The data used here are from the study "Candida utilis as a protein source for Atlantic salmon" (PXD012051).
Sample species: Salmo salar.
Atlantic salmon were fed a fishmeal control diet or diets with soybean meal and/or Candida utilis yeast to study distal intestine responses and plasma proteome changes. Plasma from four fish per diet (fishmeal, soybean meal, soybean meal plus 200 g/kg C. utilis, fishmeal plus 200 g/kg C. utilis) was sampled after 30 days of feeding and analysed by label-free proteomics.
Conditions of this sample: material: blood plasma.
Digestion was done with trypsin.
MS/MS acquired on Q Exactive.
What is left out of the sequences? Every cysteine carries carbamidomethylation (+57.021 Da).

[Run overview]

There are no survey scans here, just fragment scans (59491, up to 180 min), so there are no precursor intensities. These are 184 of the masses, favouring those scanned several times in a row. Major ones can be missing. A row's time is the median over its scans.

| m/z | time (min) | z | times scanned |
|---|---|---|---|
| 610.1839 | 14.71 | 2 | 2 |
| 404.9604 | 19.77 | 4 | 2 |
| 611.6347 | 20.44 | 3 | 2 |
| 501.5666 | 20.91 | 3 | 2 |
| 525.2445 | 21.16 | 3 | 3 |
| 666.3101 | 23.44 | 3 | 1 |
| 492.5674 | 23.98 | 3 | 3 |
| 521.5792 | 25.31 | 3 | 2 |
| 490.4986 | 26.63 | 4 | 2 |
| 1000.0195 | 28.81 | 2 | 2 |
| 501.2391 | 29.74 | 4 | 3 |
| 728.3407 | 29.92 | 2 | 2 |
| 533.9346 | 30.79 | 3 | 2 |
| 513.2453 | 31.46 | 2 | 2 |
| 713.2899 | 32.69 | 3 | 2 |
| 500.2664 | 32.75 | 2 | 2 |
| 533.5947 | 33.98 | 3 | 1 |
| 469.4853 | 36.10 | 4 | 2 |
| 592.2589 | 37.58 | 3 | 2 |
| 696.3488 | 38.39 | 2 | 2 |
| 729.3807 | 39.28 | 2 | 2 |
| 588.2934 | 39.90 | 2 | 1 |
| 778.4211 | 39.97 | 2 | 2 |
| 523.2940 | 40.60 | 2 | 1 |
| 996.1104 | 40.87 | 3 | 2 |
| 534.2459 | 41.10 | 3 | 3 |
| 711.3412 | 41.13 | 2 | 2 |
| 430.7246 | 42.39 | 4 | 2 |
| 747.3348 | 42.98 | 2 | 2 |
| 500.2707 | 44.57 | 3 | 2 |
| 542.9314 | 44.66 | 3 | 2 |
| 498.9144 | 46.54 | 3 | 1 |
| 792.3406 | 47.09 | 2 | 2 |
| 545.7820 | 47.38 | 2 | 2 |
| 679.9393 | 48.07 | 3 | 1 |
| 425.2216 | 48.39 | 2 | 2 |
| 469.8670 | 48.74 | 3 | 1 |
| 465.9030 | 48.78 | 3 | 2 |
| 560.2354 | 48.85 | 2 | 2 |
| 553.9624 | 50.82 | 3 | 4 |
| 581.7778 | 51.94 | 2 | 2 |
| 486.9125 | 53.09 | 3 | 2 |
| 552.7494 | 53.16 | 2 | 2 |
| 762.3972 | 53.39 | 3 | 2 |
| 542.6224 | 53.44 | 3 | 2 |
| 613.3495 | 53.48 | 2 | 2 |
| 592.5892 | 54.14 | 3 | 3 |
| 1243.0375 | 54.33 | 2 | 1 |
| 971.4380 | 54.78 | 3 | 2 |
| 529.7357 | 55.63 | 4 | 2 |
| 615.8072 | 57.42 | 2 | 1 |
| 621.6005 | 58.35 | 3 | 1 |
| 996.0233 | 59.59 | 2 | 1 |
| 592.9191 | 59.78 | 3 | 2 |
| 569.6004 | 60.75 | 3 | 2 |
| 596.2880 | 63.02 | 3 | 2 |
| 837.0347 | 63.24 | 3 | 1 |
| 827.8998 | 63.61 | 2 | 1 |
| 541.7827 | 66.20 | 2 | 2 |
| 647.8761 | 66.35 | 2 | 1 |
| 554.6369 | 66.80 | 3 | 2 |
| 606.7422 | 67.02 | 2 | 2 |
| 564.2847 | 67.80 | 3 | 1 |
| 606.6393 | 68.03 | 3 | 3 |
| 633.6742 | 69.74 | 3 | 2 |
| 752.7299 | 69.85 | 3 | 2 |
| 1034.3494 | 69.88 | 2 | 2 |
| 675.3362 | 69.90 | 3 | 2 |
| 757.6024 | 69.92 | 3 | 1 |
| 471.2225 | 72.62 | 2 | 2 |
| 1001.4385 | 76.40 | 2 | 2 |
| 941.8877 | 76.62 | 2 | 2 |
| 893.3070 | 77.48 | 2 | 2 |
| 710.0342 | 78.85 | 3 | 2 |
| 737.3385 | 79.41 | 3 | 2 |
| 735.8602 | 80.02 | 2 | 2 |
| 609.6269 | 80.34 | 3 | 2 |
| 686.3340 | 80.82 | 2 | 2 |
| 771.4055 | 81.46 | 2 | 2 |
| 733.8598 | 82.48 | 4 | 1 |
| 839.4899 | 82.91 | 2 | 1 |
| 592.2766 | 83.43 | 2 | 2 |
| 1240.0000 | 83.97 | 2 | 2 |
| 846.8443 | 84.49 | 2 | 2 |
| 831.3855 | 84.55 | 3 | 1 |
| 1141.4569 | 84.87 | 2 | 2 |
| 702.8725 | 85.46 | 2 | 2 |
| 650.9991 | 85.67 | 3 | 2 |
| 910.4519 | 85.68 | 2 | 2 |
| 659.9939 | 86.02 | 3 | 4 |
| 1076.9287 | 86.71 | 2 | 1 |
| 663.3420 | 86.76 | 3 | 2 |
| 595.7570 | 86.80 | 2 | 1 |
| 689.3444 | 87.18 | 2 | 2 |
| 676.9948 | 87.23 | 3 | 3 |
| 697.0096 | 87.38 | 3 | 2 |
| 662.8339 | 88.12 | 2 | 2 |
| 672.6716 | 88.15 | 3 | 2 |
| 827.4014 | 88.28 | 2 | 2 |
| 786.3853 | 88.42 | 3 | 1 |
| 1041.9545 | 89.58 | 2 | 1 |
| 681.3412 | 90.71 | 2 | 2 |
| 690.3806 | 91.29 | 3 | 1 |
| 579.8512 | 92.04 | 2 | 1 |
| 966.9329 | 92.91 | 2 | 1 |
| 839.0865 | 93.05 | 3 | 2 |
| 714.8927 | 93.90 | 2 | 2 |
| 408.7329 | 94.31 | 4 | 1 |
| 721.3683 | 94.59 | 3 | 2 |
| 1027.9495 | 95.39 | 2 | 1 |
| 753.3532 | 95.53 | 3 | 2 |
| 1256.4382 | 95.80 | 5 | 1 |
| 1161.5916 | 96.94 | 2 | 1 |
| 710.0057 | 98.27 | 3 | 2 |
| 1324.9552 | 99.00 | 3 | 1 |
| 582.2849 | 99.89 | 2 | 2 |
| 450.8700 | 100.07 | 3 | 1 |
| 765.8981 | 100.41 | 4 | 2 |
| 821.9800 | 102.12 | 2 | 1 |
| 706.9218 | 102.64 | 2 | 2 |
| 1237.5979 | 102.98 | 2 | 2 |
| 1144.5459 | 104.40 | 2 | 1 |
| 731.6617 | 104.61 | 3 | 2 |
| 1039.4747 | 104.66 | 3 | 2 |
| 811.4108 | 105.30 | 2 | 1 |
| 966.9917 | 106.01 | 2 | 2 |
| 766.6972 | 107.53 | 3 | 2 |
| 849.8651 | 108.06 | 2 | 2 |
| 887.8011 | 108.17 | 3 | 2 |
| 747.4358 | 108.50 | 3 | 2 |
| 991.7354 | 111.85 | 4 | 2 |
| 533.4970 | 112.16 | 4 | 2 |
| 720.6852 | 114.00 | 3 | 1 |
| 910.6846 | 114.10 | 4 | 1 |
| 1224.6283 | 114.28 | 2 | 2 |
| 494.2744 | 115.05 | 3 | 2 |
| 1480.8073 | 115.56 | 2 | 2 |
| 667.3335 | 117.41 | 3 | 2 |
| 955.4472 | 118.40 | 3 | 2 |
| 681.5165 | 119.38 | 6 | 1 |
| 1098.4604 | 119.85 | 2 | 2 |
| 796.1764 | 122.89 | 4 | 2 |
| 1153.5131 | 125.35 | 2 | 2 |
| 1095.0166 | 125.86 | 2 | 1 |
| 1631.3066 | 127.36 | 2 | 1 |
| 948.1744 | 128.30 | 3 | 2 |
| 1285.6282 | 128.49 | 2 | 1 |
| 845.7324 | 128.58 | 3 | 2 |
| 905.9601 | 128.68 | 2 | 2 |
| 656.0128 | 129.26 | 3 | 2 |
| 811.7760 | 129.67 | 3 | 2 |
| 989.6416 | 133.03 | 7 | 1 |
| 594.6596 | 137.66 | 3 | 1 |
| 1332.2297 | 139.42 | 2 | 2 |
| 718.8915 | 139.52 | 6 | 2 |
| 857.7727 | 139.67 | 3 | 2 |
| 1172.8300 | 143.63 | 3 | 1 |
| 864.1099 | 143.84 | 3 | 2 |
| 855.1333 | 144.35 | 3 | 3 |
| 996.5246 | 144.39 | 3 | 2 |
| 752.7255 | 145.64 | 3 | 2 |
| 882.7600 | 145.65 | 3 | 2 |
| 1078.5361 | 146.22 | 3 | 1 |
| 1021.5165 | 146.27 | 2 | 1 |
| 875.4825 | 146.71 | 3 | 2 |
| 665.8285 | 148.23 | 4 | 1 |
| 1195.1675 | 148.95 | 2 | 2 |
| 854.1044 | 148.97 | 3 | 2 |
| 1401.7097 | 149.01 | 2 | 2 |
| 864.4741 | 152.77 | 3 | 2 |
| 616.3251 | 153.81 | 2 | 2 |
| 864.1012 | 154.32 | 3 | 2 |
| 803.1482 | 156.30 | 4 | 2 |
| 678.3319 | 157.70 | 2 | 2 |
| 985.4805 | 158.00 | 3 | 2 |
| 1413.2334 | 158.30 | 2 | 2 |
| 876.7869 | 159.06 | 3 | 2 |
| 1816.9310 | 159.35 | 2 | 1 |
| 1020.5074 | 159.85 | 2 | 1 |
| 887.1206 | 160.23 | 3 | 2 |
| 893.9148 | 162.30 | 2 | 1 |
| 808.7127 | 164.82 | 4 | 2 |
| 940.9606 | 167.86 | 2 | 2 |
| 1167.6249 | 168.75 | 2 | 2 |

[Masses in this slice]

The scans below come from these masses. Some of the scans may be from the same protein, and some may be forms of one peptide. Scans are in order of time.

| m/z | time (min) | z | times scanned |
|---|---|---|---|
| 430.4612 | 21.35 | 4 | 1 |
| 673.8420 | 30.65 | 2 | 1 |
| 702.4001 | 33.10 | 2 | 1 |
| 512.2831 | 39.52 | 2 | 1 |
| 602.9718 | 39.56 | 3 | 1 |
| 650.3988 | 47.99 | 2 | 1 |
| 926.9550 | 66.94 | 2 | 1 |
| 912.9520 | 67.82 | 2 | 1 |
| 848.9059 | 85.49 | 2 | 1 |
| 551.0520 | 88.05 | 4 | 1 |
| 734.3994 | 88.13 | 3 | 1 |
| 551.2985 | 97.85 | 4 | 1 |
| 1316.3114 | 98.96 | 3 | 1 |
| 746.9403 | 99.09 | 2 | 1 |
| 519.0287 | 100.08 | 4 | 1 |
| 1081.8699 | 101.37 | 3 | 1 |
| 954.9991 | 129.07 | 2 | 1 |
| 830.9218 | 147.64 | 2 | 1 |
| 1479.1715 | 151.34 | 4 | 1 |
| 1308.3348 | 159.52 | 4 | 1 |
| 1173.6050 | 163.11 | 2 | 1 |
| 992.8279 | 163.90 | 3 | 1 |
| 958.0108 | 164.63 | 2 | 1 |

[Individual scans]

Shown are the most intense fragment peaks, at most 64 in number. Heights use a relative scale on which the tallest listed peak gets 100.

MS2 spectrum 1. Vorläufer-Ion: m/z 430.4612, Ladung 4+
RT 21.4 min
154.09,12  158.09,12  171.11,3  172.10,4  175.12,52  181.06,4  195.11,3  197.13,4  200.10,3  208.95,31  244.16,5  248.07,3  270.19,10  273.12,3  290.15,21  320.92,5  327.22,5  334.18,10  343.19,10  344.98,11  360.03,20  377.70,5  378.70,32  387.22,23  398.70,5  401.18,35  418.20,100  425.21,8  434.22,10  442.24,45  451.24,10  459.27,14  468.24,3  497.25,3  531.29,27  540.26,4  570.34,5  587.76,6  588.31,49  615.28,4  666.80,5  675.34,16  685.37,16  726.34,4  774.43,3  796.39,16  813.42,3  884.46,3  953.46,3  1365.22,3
Peaks accounted for: y1 +R at 175.12; y2 +D at 290.15; y3 +Q at 418.20; y4 +L at 531.29; y5 +G at 588.31; y6 +S at 675.34; b2 +RL at 270.19; b3 +G at 327.22; b4 +D at 442.24; b5 +K at 570.34; b6 +D at 685.37; b6(2+) at 343.19; b7(2+) +A at 378.70; b8 +Q at 884.46; y1-NH3 at 158.09; y2-NH3 at 273.12; y3-NH3 at 401.18; b6-H2O(2+) at 334.18; b8-NH3(2+) at 434.22; LG internal at 171.11; AQ internal at 200.10; CS internal at 248.07
Best match: RLGDKDAQCSGLQDR
Reliability: secure, 99%
Also possible: none

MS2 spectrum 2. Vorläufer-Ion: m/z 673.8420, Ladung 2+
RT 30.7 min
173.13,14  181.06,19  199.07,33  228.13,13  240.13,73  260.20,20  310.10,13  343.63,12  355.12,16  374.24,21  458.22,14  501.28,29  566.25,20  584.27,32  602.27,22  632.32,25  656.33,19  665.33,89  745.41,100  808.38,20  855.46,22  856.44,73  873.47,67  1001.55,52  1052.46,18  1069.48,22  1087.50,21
Peaks accounted for: y2 +IK at 260.20; y3 +N at 374.24; y5 +EE at 632.32; y6 +L at 745.41; y7 +Q at 873.47; y8 +K at 1001.55; y8(2+) at 501.28; b5 at 602.27; b9 at 1087.50; y7-H2O at 855.46; y7-NH3 at 856.44; b2-H2O at 199.07; b5-H2O at 584.27; b9-H2O at 1069.48; precursor-NH3(2+) at 665.33; NI internal at 228.13
Best match: ESEKQLEENIK
Reliability: secure, 99%
Also possible: none

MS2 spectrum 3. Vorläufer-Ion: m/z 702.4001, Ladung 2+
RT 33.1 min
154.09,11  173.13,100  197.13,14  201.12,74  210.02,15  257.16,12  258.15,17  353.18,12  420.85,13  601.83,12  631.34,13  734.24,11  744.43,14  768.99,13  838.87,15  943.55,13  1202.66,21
Peaks accounted for: y5 at 631.34; y6 +I at 744.43; y8 +AK at 943.55; y11 +TSA at 1202.66; y11(2+) at 601.83; b2 +TV at 201.12; y2-H2O at 257.16; y2-NH3 at 258.15; a2 at 173.13
Best match: TVTSAAKINELQK picked at isotope +1
Reliability: probable, 90%
Also possible: none

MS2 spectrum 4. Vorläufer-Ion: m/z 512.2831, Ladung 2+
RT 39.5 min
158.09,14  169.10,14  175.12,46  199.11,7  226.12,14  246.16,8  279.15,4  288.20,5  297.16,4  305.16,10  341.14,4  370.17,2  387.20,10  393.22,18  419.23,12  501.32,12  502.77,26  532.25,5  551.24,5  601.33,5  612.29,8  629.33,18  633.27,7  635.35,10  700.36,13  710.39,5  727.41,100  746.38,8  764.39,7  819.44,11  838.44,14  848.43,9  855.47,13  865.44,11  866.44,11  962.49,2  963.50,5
Peaks accounted for: y1 +R at 175.12; y2 +L at 288.20; y4 +NV at 501.32; y6 +PE at 727.41; y7 +Q at 855.47; b2 +AP at 169.10; b3 +Q at 297.16; y1-NH3 at 158.09; y6-NH3 at 710.39; y7-NH3 at 838.44; y7-H2O(2+) at 419.23; b3-H2O at 279.15; PQ internal at 226.12; PEN internal at 341.14
Best match: APQPENVLR
Reliability: secure, 99%
Also possible: none

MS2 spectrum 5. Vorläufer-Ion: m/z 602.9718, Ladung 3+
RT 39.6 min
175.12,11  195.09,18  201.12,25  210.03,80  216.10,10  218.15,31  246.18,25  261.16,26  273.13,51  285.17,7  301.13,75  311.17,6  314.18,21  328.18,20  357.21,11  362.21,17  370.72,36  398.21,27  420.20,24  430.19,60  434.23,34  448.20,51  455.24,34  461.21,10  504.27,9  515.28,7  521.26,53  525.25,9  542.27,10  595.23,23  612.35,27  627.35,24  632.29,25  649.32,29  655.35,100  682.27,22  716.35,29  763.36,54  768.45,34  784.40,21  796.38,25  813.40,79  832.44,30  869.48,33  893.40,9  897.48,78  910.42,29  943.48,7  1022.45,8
Peaks accounted for: y2 +AK at 218.15; y4 +SE at 434.23; y5 +S at 521.26; y6 +Q at 649.32; y7 +N at 763.36; y8 +F at 910.42; b5 at 655.35; b5(2+) at 328.18; b6 +L at 768.45; b7 +E at 897.48; y2-NH3 at 201.12; y6-NH3 at 632.29; y8-NH3 at 893.40; y9-NH3 at 1022.45; a7 at 869.48; QRQE internal at 542.27
Best match: LQRQELEFNQSSEAK
Reliability: secure, 99%
Also possible: none

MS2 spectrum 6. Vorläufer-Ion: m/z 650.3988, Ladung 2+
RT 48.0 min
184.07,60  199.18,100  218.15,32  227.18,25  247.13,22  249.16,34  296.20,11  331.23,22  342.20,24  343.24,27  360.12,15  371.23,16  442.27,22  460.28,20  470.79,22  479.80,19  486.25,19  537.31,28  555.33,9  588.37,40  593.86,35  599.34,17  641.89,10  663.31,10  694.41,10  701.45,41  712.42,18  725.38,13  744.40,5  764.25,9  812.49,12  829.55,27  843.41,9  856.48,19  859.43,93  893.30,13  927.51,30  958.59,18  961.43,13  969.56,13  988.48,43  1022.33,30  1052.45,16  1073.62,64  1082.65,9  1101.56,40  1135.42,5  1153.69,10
Peaks accounted for: y2 +AK at 218.15; y3 +L at 331.23; y4 +E at 460.28; y5 +K at 588.37; y6 +I at 701.45; y7 +K at 829.55; y8 +E at 958.59; y8(2+) at 479.80; y9 +D at 1073.62; y9(2+) at 537.31; y10(2+) +L at 593.86; b2 +LL at 227.18; b3 +D at 342.20; b5 +EK at 599.34; b6 +I at 712.42; b8 +KE at 969.56; b9 +L at 1082.65; b10 +A at 1153.69; y4-H2O at 442.27; y8-H2O(2+) at 470.79; b6-H2O at 694.41; a2 at 199.18; EKI internal at 371.23; LDEK internal at 486.25
Best match: LLDEKIKELAK
Reliability: secure, 99%
Also possible: none
Looks chimeric with: AKIEPVVEEMR (2+), giving y5 at 663.31; y7 at 859.43; y8 at 988.48; y9 at 1101.56

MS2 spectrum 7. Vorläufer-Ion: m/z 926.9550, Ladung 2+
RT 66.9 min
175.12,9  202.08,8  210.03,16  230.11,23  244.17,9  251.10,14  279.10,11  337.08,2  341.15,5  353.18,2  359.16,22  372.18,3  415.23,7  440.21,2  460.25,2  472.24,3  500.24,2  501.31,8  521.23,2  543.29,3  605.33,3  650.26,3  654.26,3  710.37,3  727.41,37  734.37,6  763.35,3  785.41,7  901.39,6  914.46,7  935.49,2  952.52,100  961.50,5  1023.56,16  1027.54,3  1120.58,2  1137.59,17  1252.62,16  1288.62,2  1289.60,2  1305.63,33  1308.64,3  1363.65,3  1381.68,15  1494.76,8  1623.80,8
Compared with scan 4, this peptide measures about 829.34 Da heavier. The peaks in common include that scan's y1, y4 and y6.
Peaks accounted for: y1 +R at 175.12; y4 +NVL at 501.31; y6 +PE at 727.41; y8 +PQ at 952.52; y9 +A at 1023.56; y10 +N at 1137.59; y11 +D at 1252.62; y12 +E at 1381.68; y13 +L at 1494.76; y14 +E at 1623.80; b2 +TQ at 230.11; b3 +E at 359.16; b4 +L at 472.24; b8 at 901.39; y6-NH3 at 710.37; y8-NH3 at 935.49; y10-NH3 at 1120.58; y12-H2O at 1363.65; b3-H2O at 341.15; ELE internal at 372.18; PENV internal at 440.21; QELE internal at 500.24
Best match: TQELEDNAPQPENVLR
Reliability: secure, 99%
Also possible: none

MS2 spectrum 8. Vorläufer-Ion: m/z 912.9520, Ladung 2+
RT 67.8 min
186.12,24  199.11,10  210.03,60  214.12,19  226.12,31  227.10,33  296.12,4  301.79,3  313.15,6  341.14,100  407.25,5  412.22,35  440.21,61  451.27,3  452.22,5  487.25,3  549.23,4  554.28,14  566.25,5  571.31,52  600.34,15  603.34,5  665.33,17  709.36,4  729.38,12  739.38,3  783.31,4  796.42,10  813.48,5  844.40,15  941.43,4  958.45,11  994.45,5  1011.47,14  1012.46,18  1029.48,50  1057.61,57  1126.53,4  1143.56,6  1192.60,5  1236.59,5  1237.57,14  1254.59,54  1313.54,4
Peaks accounted for: y5 at 571.31; y7 +PQ at 796.42; b4 at 487.25; b5 +L at 600.34; b6 +E at 729.38; b7 +D at 844.40; b8 +N at 958.45; b9 +A at 1029.48; b10 +P at 1126.53; b11 +Q at 1254.59; y5-NH3 at 554.28; b8-NH3 at 941.43; b9-H2O at 1011.47; b9-NH3 at 1012.46; b11-H2O at 1236.59; b11-NH3 at 1237.57; PEN internal at 341.14; PENV internal at 440.21; PQPE internal at 452.22; PQPEN internal at 566.25; PQPENV internal at 665.33
Best match: KTQELEDNAPQPENVL
Reliability: secure, 99%
Also possible: none

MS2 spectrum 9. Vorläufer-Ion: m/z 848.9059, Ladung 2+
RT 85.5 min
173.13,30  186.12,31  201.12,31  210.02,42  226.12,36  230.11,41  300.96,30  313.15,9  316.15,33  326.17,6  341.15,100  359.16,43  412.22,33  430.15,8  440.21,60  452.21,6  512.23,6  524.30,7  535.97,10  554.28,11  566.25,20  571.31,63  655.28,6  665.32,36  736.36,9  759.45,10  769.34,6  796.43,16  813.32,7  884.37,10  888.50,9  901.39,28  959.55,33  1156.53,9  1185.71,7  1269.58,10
Against scan 8, this peptide measures about 128.09 Da lighter. The peaks in common include scan 8's y5. Moved by the same mass: scan 8's b4 to 359.16 (b3 here), b9 to 901.39 (b8 here).
Peaks accounted for: y5 at 571.31; b2 +TQ at 230.11; b3 +E at 359.16; b8 at 901.39; y5-NH3 at 554.28; b3-H2O at 341.15; b8-NH3 at 884.37; PENV internal at 440.21; PQPE internal at 452.21; PQPEN internal at 566.25; PQPENV internal at 665.32
Best match: TQELEDNAPQPENVL
Reliability: probable, 90%
Also possible: none

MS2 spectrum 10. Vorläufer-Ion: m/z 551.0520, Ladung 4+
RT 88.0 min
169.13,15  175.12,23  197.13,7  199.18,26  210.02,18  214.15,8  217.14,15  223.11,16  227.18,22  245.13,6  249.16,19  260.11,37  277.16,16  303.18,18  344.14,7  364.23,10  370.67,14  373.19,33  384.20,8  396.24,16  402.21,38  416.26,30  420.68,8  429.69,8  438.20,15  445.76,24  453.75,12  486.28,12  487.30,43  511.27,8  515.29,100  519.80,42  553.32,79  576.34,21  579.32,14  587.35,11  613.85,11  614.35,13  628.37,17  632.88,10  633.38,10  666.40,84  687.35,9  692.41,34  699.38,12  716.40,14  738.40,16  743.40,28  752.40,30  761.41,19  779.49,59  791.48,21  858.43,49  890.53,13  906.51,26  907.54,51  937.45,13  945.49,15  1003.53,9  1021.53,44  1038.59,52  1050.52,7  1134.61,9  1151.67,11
Peaks accounted for: y1 +R at 175.12; y2 +Q at 303.18; y3 +L at 416.26; y4 +H at 553.32; y5 +L at 666.40; y6 +I at 779.49; y7 +Q at 907.54; y8 +M at 1038.59; y8(2+) at 519.80; y9 +I at 1151.67; y9(2+) at 576.34; y10(2+) +L at 632.88; b8 at 937.45; b9 +L at 1050.52; y7-NH3 at 890.53; y7-NH3(2+) at 445.76; ILH internal at 364.23; IMQ internal at 373.19; LIMQ internal at 486.28; y10(2+) 13C at 633.38
Best match: KKDSNNSYLIMQILHLQR
Reliability: secure, 99%
Also possible: none
Looks chimeric with: RSASILDDVLRFEK (3+), giving b4 at 402.21; b5 at 515.29; y4 at 579.32; y5 at 692.41; b7 at 743.40; y6 at 791.48; b8 at 858.43; y7 at 906.51; y8 at 1021.53; y9 at 1134.61

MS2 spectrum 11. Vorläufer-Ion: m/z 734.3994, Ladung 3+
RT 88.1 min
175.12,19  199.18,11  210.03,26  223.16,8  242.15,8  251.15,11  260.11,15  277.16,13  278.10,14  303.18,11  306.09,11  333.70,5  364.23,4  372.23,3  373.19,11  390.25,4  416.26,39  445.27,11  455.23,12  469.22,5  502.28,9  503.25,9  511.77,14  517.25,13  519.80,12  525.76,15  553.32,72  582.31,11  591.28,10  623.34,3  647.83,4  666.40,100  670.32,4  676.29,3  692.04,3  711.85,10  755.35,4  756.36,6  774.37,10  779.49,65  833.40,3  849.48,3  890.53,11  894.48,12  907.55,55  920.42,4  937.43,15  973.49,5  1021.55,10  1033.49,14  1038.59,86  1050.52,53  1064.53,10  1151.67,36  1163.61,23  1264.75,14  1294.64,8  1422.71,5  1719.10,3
The same neutral mass as scan 10, in a different charge state and at about the same time. Recurring here: scan 10's y3, y4, y5, y6, y7, y8, y8(2+) and y9.
Peaks accounted for: y1 +R at 175.12; y2 +Q at 303.18; y3 +L at 416.26; y4 +H at 553.32; y4(2+) at 277.16; y5 +L at 666.40; y5(2+) at 333.70; y6 +I at 779.49; y6(2+) at 390.25; y7 +Q at 907.55; y8 +M at 1038.59; y8(2+) at 519.80; y9 +I at 1151.67; y10 +L at 1264.75; b3 +KKD at 372.23; b7 at 774.37; b8 +Y at 937.43; b8(2+) at 469.22; b9 +L at 1050.52; b9(2+) at 525.76; b10 +I at 1163.61; b10(2+) at 582.31; b11 +M at 1294.64; b11(2+) at 647.83; b12 +Q at 1422.71; b12(2+) at 711.85; y7-NH3 at 890.53; y8-NH3 at 1021.55; b6-NH3 at 670.32; b7-H2O at 756.36; b8-NH3 at 920.42; b9-NH3 at 1033.49; b9-NH3(2+) at 517.25; LH-CO internal at 223.16; QI internal at 242.15; LH internal at 251.15; MQ internal at 260.11; ILH internal at 364.23; IMQ internal at 373.19
Best match: KKDSNNSYLIMQILHLQR
Reliability: secure, 99%
Also possible: none

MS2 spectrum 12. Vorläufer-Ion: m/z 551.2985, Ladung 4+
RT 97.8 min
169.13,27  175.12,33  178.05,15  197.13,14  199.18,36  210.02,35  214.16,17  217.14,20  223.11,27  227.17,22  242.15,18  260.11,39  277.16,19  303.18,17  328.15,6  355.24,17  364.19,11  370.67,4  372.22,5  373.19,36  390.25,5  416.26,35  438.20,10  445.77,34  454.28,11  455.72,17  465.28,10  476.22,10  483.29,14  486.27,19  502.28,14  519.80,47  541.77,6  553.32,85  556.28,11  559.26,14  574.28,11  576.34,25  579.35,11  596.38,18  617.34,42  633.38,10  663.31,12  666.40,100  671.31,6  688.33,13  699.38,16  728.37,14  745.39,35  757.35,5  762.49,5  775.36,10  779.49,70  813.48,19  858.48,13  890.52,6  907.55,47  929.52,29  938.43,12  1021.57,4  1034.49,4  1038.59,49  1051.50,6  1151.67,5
Compared with scan 10, the neutral mass is about 0.99 Da heavier. Recurring here: that scan's y4, y5, y6, y7, y8, y8(2+), y9 and y9(2+). Moved by the same mass: that scan's b8 to 938.43, b9 to 1051.50.
Peaks accounted for: y1 +R at 175.12; y2 +Q at 303.18; y3 +L at 416.26; y4 +H at 553.32; y5 +L at 666.40; y6 +I at 779.49; y6(2+) at 390.25; y7 +Q at 907.55; y7(2+) at 454.28; y8 +M at 1038.59; y8(2+) at 519.80; y9 +I at 1151.67; y9(2+) at 576.34; b3 +KKD at 372.22; b5 +SN[+0.9840] at 574.28; b6 +N at 688.33; b7 +S at 775.36; b8 +Y at 938.43; b9 +L at 1051.50; y7-NH3 at 890.52; y7-NH3(2+) at 445.77; y8-NH3 at 1021.57; b5-H2O at 556.28; b7-H2O at 757.35; b9-NH3 at 1034.49; LI-CO internal at 199.18; QI-CO internal at 214.16; LI internal at 227.17; QI internal at 242.15; MQ internal at 260.11; QIL internal at 355.24; IMQ internal at 373.19; LIMQ internal at 486.27
Best match: KKDSN[+0.9840]NSYLIMQILHLQR
Reliability: favoured, 75%
Also possible: KKDSNN[+0.9840]SYLIMQILHLQR (outside chance, 15%)

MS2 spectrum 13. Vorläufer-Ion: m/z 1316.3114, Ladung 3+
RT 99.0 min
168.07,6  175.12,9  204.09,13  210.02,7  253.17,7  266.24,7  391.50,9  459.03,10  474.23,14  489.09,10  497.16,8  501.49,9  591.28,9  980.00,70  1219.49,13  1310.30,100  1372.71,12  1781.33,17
Peaks accounted for: y1 +R at 175.12; y5 at 591.28; y8(2+) +ARE at 474.23; y17(2+) at 980.00; b12 at 1372.71; b2-NH3 at 253.17
Best match: LRDIQNAASQQFNENAADVTALQEQLEAREEESAR picked at isotope +2
Reliability: uncertain, 50%
Also possible: none

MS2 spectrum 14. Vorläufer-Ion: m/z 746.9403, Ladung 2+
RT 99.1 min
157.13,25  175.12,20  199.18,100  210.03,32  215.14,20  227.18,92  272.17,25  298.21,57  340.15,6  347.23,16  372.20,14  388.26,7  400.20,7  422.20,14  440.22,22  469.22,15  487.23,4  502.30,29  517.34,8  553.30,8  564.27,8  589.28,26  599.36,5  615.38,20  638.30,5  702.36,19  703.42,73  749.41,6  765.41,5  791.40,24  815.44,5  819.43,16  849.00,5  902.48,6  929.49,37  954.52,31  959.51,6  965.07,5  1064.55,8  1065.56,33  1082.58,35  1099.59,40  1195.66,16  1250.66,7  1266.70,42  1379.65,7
Peaks accounted for: y3 +LQK at 388.26; y4 +N at 502.30; y5 +L at 615.38; y8 +N[-17.0265]EI at 954.52; y9 +Q at 1082.58; y10 +I at 1195.66; y11 +A at 1266.70; b2 +II at 227.18; b3 +A at 298.21; b7 at 765.41; y9-NH3 at 1065.56; a2 at 199.18
Best match: IIAIQN[-17.0265]EILNLQK
Reliability: favoured, 70%
Also possible: none

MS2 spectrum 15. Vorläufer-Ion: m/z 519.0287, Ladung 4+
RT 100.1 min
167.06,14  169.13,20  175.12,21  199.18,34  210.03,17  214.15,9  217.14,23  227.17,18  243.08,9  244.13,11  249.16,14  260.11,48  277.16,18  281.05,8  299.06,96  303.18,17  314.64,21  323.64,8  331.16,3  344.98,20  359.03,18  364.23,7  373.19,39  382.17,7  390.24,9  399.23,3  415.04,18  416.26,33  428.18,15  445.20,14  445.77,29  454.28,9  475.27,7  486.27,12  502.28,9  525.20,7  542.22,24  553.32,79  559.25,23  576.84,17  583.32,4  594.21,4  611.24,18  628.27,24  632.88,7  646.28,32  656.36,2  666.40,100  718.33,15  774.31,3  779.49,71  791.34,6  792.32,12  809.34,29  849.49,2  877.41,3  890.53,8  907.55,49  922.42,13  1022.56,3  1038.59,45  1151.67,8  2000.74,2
Compared with scan 11, this peptide measures about 128.09 Da lighter. Recurring here: scan 11's y4, y4(2+), y5, y6, y6(2+), y7, y8 and y9. Shifted by that mass: scan 11's b3 to 244.13 (b2 here), b7 to 646.28 (b6 here), b8 to 809.34 (b7 here), b9 to 922.42 (b8 here).
Peaks accounted for: y1 +R at 175.12; y2 +Q at 303.18; y3 +L at 416.26; y4 +H at 553.32; y4(2+) at 277.16; y5 +L at 666.40; y6 +I at 779.49; y6(2+) at 390.24; y7 +Q at 907.55; y7(2+) at 454.28; y8 +M at 1038.59; y9 +I at 1151.67; y10(2+) +L at 632.88; b2 +KD at 244.13; b3 +S at 331.16; b4 +N at 445.20; b5 +N at 559.25; b6 +S at 646.28; b6(2+) at 323.64; b7 +Y at 809.34; b8 +L at 922.42; y3-NH3 at 399.23; y7-NH3 at 890.53; y7-NH3(2+) at 445.77; b4-NH3 at 428.18; b5-NH3 at 542.22; b6-H2O at 628.27; b6-H2O(2+) at 314.64; b7-H2O at 791.34; b7-NH3 at 792.32; LI-CO internal at 199.18; LI internal at 227.17; MQ internal at 260.11; ILH internal at 364.23; IMQ internal at 373.19; LIMQ internal at 486.27
Best match: KDSNNSYLIMQILHLQR
Reliability: secure, 99%
Also possible: none

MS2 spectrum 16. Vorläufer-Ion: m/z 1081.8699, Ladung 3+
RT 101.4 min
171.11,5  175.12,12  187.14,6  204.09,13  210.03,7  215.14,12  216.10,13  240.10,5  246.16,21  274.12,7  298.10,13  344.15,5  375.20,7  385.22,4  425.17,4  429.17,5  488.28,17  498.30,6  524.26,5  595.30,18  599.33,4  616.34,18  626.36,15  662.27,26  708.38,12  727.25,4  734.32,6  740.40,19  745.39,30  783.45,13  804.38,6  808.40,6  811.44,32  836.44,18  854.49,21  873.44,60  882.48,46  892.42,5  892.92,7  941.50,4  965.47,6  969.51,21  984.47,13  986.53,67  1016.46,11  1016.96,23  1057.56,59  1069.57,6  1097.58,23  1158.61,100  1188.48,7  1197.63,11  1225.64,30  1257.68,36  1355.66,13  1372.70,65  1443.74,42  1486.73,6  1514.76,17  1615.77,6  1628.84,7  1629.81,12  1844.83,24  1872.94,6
Peaks accounted for: y1 +R at 175.12; y2 +A at 246.16; y3 +E at 375.20; y4 +L at 488.28; y5 +Q at 616.34; y6 +E at 745.39; y7 +Q at 873.44; y8 +L at 986.53; y9 +A at 1057.56; y10 +T at 1158.61; y11 +V at 1257.68; y13 +AD at 1443.74; y14 +A at 1514.76; y15 +N at 1628.84; b3 +LRD at 385.22; b4 +I at 498.30; b5 +Q at 626.36; b6 +N at 740.40; b7 +A at 811.44; b8 +A at 882.48; b9 +S at 969.51; b10 +Q at 1097.58; b11 +Q at 1225.64; b12 +F at 1372.70; b13 +N at 1486.73; b14 +E at 1615.77; b14(2+) at 808.40; b12-NH3 at 1355.66; b16-NH3(2+) at 892.42; a7 at 783.45; a8 at 854.49; a10 at 1069.57; a11 at 1197.63; SQ internal at 216.10; SQQ internal at 344.15; NENA internal at 429.17; b16-NH3(2+) 13C at 892.92
Best match: LRDIQNAASQQFNENAADVTALQEQLEAR
Reliability: secure, 99%
Also possible: none

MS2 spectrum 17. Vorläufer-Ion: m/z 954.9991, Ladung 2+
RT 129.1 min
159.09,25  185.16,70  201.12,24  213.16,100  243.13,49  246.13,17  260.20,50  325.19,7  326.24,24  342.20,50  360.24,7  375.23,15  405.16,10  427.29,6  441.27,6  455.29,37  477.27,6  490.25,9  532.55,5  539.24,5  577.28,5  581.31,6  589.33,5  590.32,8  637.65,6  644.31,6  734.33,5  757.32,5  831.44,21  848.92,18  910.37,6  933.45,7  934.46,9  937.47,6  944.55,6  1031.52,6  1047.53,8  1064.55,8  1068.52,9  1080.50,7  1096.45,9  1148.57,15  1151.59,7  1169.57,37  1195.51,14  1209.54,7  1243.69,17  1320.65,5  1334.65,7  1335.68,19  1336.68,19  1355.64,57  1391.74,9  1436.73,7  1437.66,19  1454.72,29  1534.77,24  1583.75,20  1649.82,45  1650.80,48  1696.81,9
Peaks accounted for: y2 +LK at 260.20; y3 +D at 375.23; y4 +D at 490.25; y5 +V at 589.33; y9 at 1068.52; y10 +T at 1169.57; y11 +W at 1355.64; y12 +V at 1454.72; y13 +E at 1583.75; y14(2+) +L at 848.92; b2 +LV at 213.16; b3 +L at 326.24; b4 +E at 455.29; b13 at 1534.77; a2 at 185.16; a4 at 427.29; LE internal at 243.13; VLE internal at 342.20; VLEV internal at 441.27; imm W at 159.09
Best match: LVLEVWTLTNEVDDLK, carrying a sodium ion in place of a proton (+21.982 Da) at an undetermined site
Reliability: probable, 90%
Also possible: none

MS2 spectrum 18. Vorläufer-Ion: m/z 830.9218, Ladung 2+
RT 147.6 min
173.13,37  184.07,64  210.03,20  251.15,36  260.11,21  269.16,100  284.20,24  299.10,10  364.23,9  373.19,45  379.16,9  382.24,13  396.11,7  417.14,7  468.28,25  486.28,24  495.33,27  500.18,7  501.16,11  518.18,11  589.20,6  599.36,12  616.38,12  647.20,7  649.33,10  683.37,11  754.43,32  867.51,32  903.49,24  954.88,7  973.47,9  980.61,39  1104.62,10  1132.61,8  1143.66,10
Peaks accounted for: y2 +HL at 269.16; y3 +L at 382.24; y4 +I at 495.33; y6 +MQ at 754.43; y7 +I at 867.51; y9 +YL at 1143.66; b5 at 518.18; y2-H2O at 251.15; y3-H2O at 364.23; b3-H2O at 299.10; b5-H2O at 500.18; b5-NH3 at 501.16; IMQ internal at 373.19; LIMQ internal at 486.28
Best match: DSNNSYLIMQILHL
Reliability: secure, 99%
Also possible: none

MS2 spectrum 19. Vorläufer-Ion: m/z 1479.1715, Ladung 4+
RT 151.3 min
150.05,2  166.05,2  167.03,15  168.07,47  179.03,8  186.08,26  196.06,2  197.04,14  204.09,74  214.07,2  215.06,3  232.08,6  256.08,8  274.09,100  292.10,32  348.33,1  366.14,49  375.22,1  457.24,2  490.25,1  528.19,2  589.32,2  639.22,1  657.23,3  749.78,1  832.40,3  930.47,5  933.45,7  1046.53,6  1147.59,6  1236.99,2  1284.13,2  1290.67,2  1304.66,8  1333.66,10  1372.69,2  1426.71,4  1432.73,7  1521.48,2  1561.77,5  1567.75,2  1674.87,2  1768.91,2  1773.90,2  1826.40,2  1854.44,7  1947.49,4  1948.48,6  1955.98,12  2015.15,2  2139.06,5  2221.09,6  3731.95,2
Peaks accounted for: y3 +DLK at 375.22; y4 +D at 490.25; y5 +V at 589.32; y7 +NE at 832.40; y8 +T at 933.45; y9 +L at 1046.53; y10 +T at 1147.59; y11 +W at 1333.66; y12 +V at 1432.73; y13 +E at 1561.77; y14 +L at 1674.87; y15 +V at 1773.90; b9 at 930.47; oxonium HexNAc-2H2O at 168.07; oxonium HexNAc-H2O at 186.08; oxonium HexNAc at 204.09; oxonium NeuAc-H2O at 274.09; oxonium NeuAc at 292.10; oxonium HexHexNAc at 366.14; oxonium Hex2HexNAc at 528.19; oxonium HexHexNAcNeuAc at 657.23; Y0(2+) at 1854.44; Y1(2+) at 1955.98
Best match: LGSAMNKLDN[+2204.7724]VTGYNDKLVLEVWTLTNEVDDLK picked at isotope +1
Reliability: probable, 90%
Also possible: none

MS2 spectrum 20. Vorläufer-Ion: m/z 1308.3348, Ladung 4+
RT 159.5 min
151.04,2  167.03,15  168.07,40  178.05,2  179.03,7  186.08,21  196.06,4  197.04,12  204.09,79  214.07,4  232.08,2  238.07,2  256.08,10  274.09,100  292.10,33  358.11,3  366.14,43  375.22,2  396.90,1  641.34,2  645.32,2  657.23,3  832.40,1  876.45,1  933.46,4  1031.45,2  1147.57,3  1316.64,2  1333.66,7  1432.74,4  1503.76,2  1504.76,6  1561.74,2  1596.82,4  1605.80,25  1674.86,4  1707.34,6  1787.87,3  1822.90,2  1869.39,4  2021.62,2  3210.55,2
Peaks accounted for: y3 +DLK at 375.22; y7 at 832.40; y8 +T at 933.46; y10 +TL at 1147.57; y11 +W at 1333.66; y12 +V at 1432.74; y14 +LE at 1674.86; b23(2+) at 1316.64; oxonium HexNAc-2H2O at 168.07; oxonium HexNAc-H2O at 186.08; oxonium HexNAc at 204.09; oxonium HexHexNAc at 366.14; Y0(2+) at 1503.76; Y3(2+) at 1787.87
Best match: LDNVTGYNDKLVLEVWTLTNEVDDLK carrying about 2223 Da of N-glycan of unsettled composition, taking the precursor as the M+1 isotope peak
Reliability: probable, 90%
Also possible: none

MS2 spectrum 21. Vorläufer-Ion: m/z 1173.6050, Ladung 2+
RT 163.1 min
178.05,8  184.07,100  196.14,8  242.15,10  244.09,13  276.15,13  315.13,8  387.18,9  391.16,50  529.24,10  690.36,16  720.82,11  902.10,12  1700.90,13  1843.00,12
Peaks accounted for: y2 +EK at 276.15; y6 at 690.36; y15 at 1700.90; b3 +FDQ at 391.16; y3-H2O at 387.18
Best match: FDQIAALENELDALIATIEEK
Reliability: probable, 90%
Also possible: none

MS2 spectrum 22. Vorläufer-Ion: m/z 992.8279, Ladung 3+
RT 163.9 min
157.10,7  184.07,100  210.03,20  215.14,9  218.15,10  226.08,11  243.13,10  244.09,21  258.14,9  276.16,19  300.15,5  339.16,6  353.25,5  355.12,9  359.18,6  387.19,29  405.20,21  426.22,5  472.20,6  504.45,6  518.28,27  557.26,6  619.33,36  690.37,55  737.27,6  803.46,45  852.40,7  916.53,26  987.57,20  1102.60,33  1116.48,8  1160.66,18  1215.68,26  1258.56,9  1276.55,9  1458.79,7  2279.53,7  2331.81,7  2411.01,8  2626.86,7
Peaks accounted for: y2 +EK at 276.16; y3 +E at 405.20; y4 +I at 518.28; y5 +T at 619.33; y6 +A at 690.37; y7 +I at 803.46; y8 +L at 916.53; y9 +A at 987.57; y10 +D at 1102.60; y11 +L at 1215.68; b2 +GV at 157.10; y2-H2O at 258.14; y3-H2O at 387.19; b11-H2O at 1116.48; b13-H2O at 1258.56; TI internal at 215.14; LE internal at 243.13; DQ internal at 244.09; LDA internal at 300.15
Best match: GVSN[+0.9840]GTNFDQIAALENELDALIATIEEK
Reliability: uncertain, 60%
Also possible: GVSNGTN[+0.9840]FDQIAALENELDALIATIEEK (outside chance, 15%); GVSNGTNFDQIAALEN[+0.9840]ELDALIATIEEK (outside chance, 10%)

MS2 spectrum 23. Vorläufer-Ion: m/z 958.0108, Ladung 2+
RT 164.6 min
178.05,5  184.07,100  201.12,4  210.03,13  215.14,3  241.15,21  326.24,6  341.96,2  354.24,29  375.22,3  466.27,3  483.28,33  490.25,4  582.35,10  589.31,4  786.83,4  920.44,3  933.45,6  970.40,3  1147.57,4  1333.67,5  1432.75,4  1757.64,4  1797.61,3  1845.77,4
Against scan 17, the neutral mass is about 6.02 Da heavier. The peaks in common include that scan's y3, y4 and y5.
Peaks accounted for: y3 +DLK at 375.22; y4 +D at 490.25; y5 +V at 589.31; y8 +TNE at 933.45; y10 +TL at 1147.57; y11 +W at 1333.67; y12 +V at 1432.75; b2 +[+27.9949]-LV at 241.15; b3 +L at 354.24; b4 +E at 483.28; b5 +V at 582.35; a3 at 326.24; TL internal at 215.14
Best match: [+27.9949]-LVLEVWTLTNEVDDLK
Reliability: probable, 85%
Also possible: none

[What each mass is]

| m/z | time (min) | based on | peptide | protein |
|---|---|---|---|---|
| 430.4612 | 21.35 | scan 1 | RLGDKDAQCSGLQDR | Leucine-rich repeat-containing protein DDB_G0290503 isoform X1 (A0ABM3CUI0) |
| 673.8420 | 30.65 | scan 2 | ESEKQLEENIK | Leucine-rich repeat-containing protein DDB_G0290503 isoform X1 (A0ABM3CUI0) |
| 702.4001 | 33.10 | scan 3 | TVTSAAKINELQK picked at isotope +1 | Leucine-rich repeat-containing protein DDB_G0290503 isoform X1 (A0ABM3CUI0) |
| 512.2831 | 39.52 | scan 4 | APQPENVLR | Leucine-rich repeat-containing protein DDB_G0290503 isoform X1 (A0ABM3CUI0) |
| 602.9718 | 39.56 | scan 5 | LQRQELEFNQSSEAK | Leucine-rich repeat-containing protein DDB_G0290503 isoform X1 (A0ABM3CUI0) |
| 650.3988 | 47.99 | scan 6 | LLDEKIKELAK | Leucine-rich repeat-containing protein DDB_G0290503 isoform X1 (A0ABM3CUI0) |
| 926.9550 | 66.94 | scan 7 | TQELEDNAPQPENVLR | Leucine-rich repeat-containing protein DDB_G0290503 isoform X1 (A0ABM3CUI0) |
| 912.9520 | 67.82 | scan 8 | KTQELEDNAPQPENVL | Leucine-rich repeat-containing protein DDB_G0290503 isoform X1 (A0ABM3CUI0) |
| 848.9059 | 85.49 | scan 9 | TQELEDNAPQPENVL | Leucine-rich repeat-containing protein DDB_G0290503 isoform X1 (A0ABM3CUI0) |
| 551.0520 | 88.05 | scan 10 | KKDSNNSYLIMQILHLQR | Leucine-rich repeat-containing protein DDB_G0290503 isoform X1 (A0ABM3CUI0) |
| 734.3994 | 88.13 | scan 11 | KKDSNNSYLIMQILHLQR | Leucine-rich repeat-containing protein DDB_G0290503 isoform X1 (A0ABM3CUI0) |
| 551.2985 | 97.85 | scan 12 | KKDSN[+0.9840]NSYLIMQILHLQR (site uncertain) | Leucine-rich repeat-containing protein DDB_G0290503 isoform X1 (A0ABM3CUI0) |
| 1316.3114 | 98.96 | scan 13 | LRDIQNAASQQFNENAADVTALQEQLEAREEESAR picked at isotope +2 (uncertain) | Leucine-rich repeat-containing protein DDB_G0290503 isoform X1 (A0ABM3CUI0), if the peptide is right |
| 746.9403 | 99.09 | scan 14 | IIAIQN[-17.0265]EILNLQK (uncertain) | Leucine-rich repeat-containing protein DDB_G0290503 isoform X1 (A0ABM3CUI0), if the peptide is right |
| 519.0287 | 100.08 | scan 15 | KDSNNSYLIMQILHLQR | Leucine-rich repeat-containing protein DDB_G0290503 isoform X1 (A0ABM3CUI0) |
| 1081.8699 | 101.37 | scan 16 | LRDIQNAASQQFNENAADVTALQEQLEAR | Leucine-rich repeat-containing protein DDB_G0290503 isoform X1 (A0ABM3CUI0) |
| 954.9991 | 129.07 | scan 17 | LVLEVWTLTNEVDDLK, carrying a sodium ion in place of a proton (+21.982 Da) at an undetermined site | Leucine-rich repeat-containing protein DDB_G0290503 isoform X1 (A0ABM3CUI0) |
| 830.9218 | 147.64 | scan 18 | DSNNSYLIMQILHL | Leucine-rich repeat-containing protein DDB_G0290503 isoform X1 (A0ABM3CUI0) |
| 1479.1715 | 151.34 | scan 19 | LGSAMNKLDN[+2204.7724]VTGYNDKLVLEVWTLTNEVDDLK picked at isotope +1 | Leucine-rich repeat-containing protein DDB_G0290503 isoform X1 (A0ABM3CUI0) |
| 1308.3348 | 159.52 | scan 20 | LDNVTGYNDKLVLEVWTLTNEVDDLK carrying about 2223 Da of N-glycan of unsettled composition, taking the precursor as the M+1 isotope peak | Leucine-rich repeat-containing protein DDB_G0290503 isoform X1 (A0ABM3CUI0) |
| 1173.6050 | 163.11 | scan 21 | FDQIAALENELDALIATIEEK | Leucine-rich repeat-containing protein DDB_G0290503 isoform X1 (A0ABM3CUI0) |
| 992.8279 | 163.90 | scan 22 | GVSN[+0.9840]GTNFDQIAALENELDALIATIEEK (uncertain) | Leucine-rich repeat-containing protein DDB_G0290503 isoform X1 (A0ABM3CUI0) |
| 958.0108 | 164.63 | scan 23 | [+27.9949]-LVLEVWTLTNEVDDLK | Leucine-rich repeat-containing protein DDB_G0290503 isoform X1 (A0ABM3CUI0) |

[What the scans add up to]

- Scans 1, 2, 3, 4, 5, 6, 7, 8, 9, 10, 11, 12, 15, 16, 17, 18, 19, 20, 21, 22 and 23: 18 peptides of Leucine-rich repeat-containing protein DDB_G0290503 isoform X1 (LOC106569441, A0ABM3CUI0). These scans cover residues 685-695, 699-716, 718-746, 763-777, 785-817, 820-860, 874-901 and 922-936 of its 2322 residues. Scans 13 and 14 may belong here too.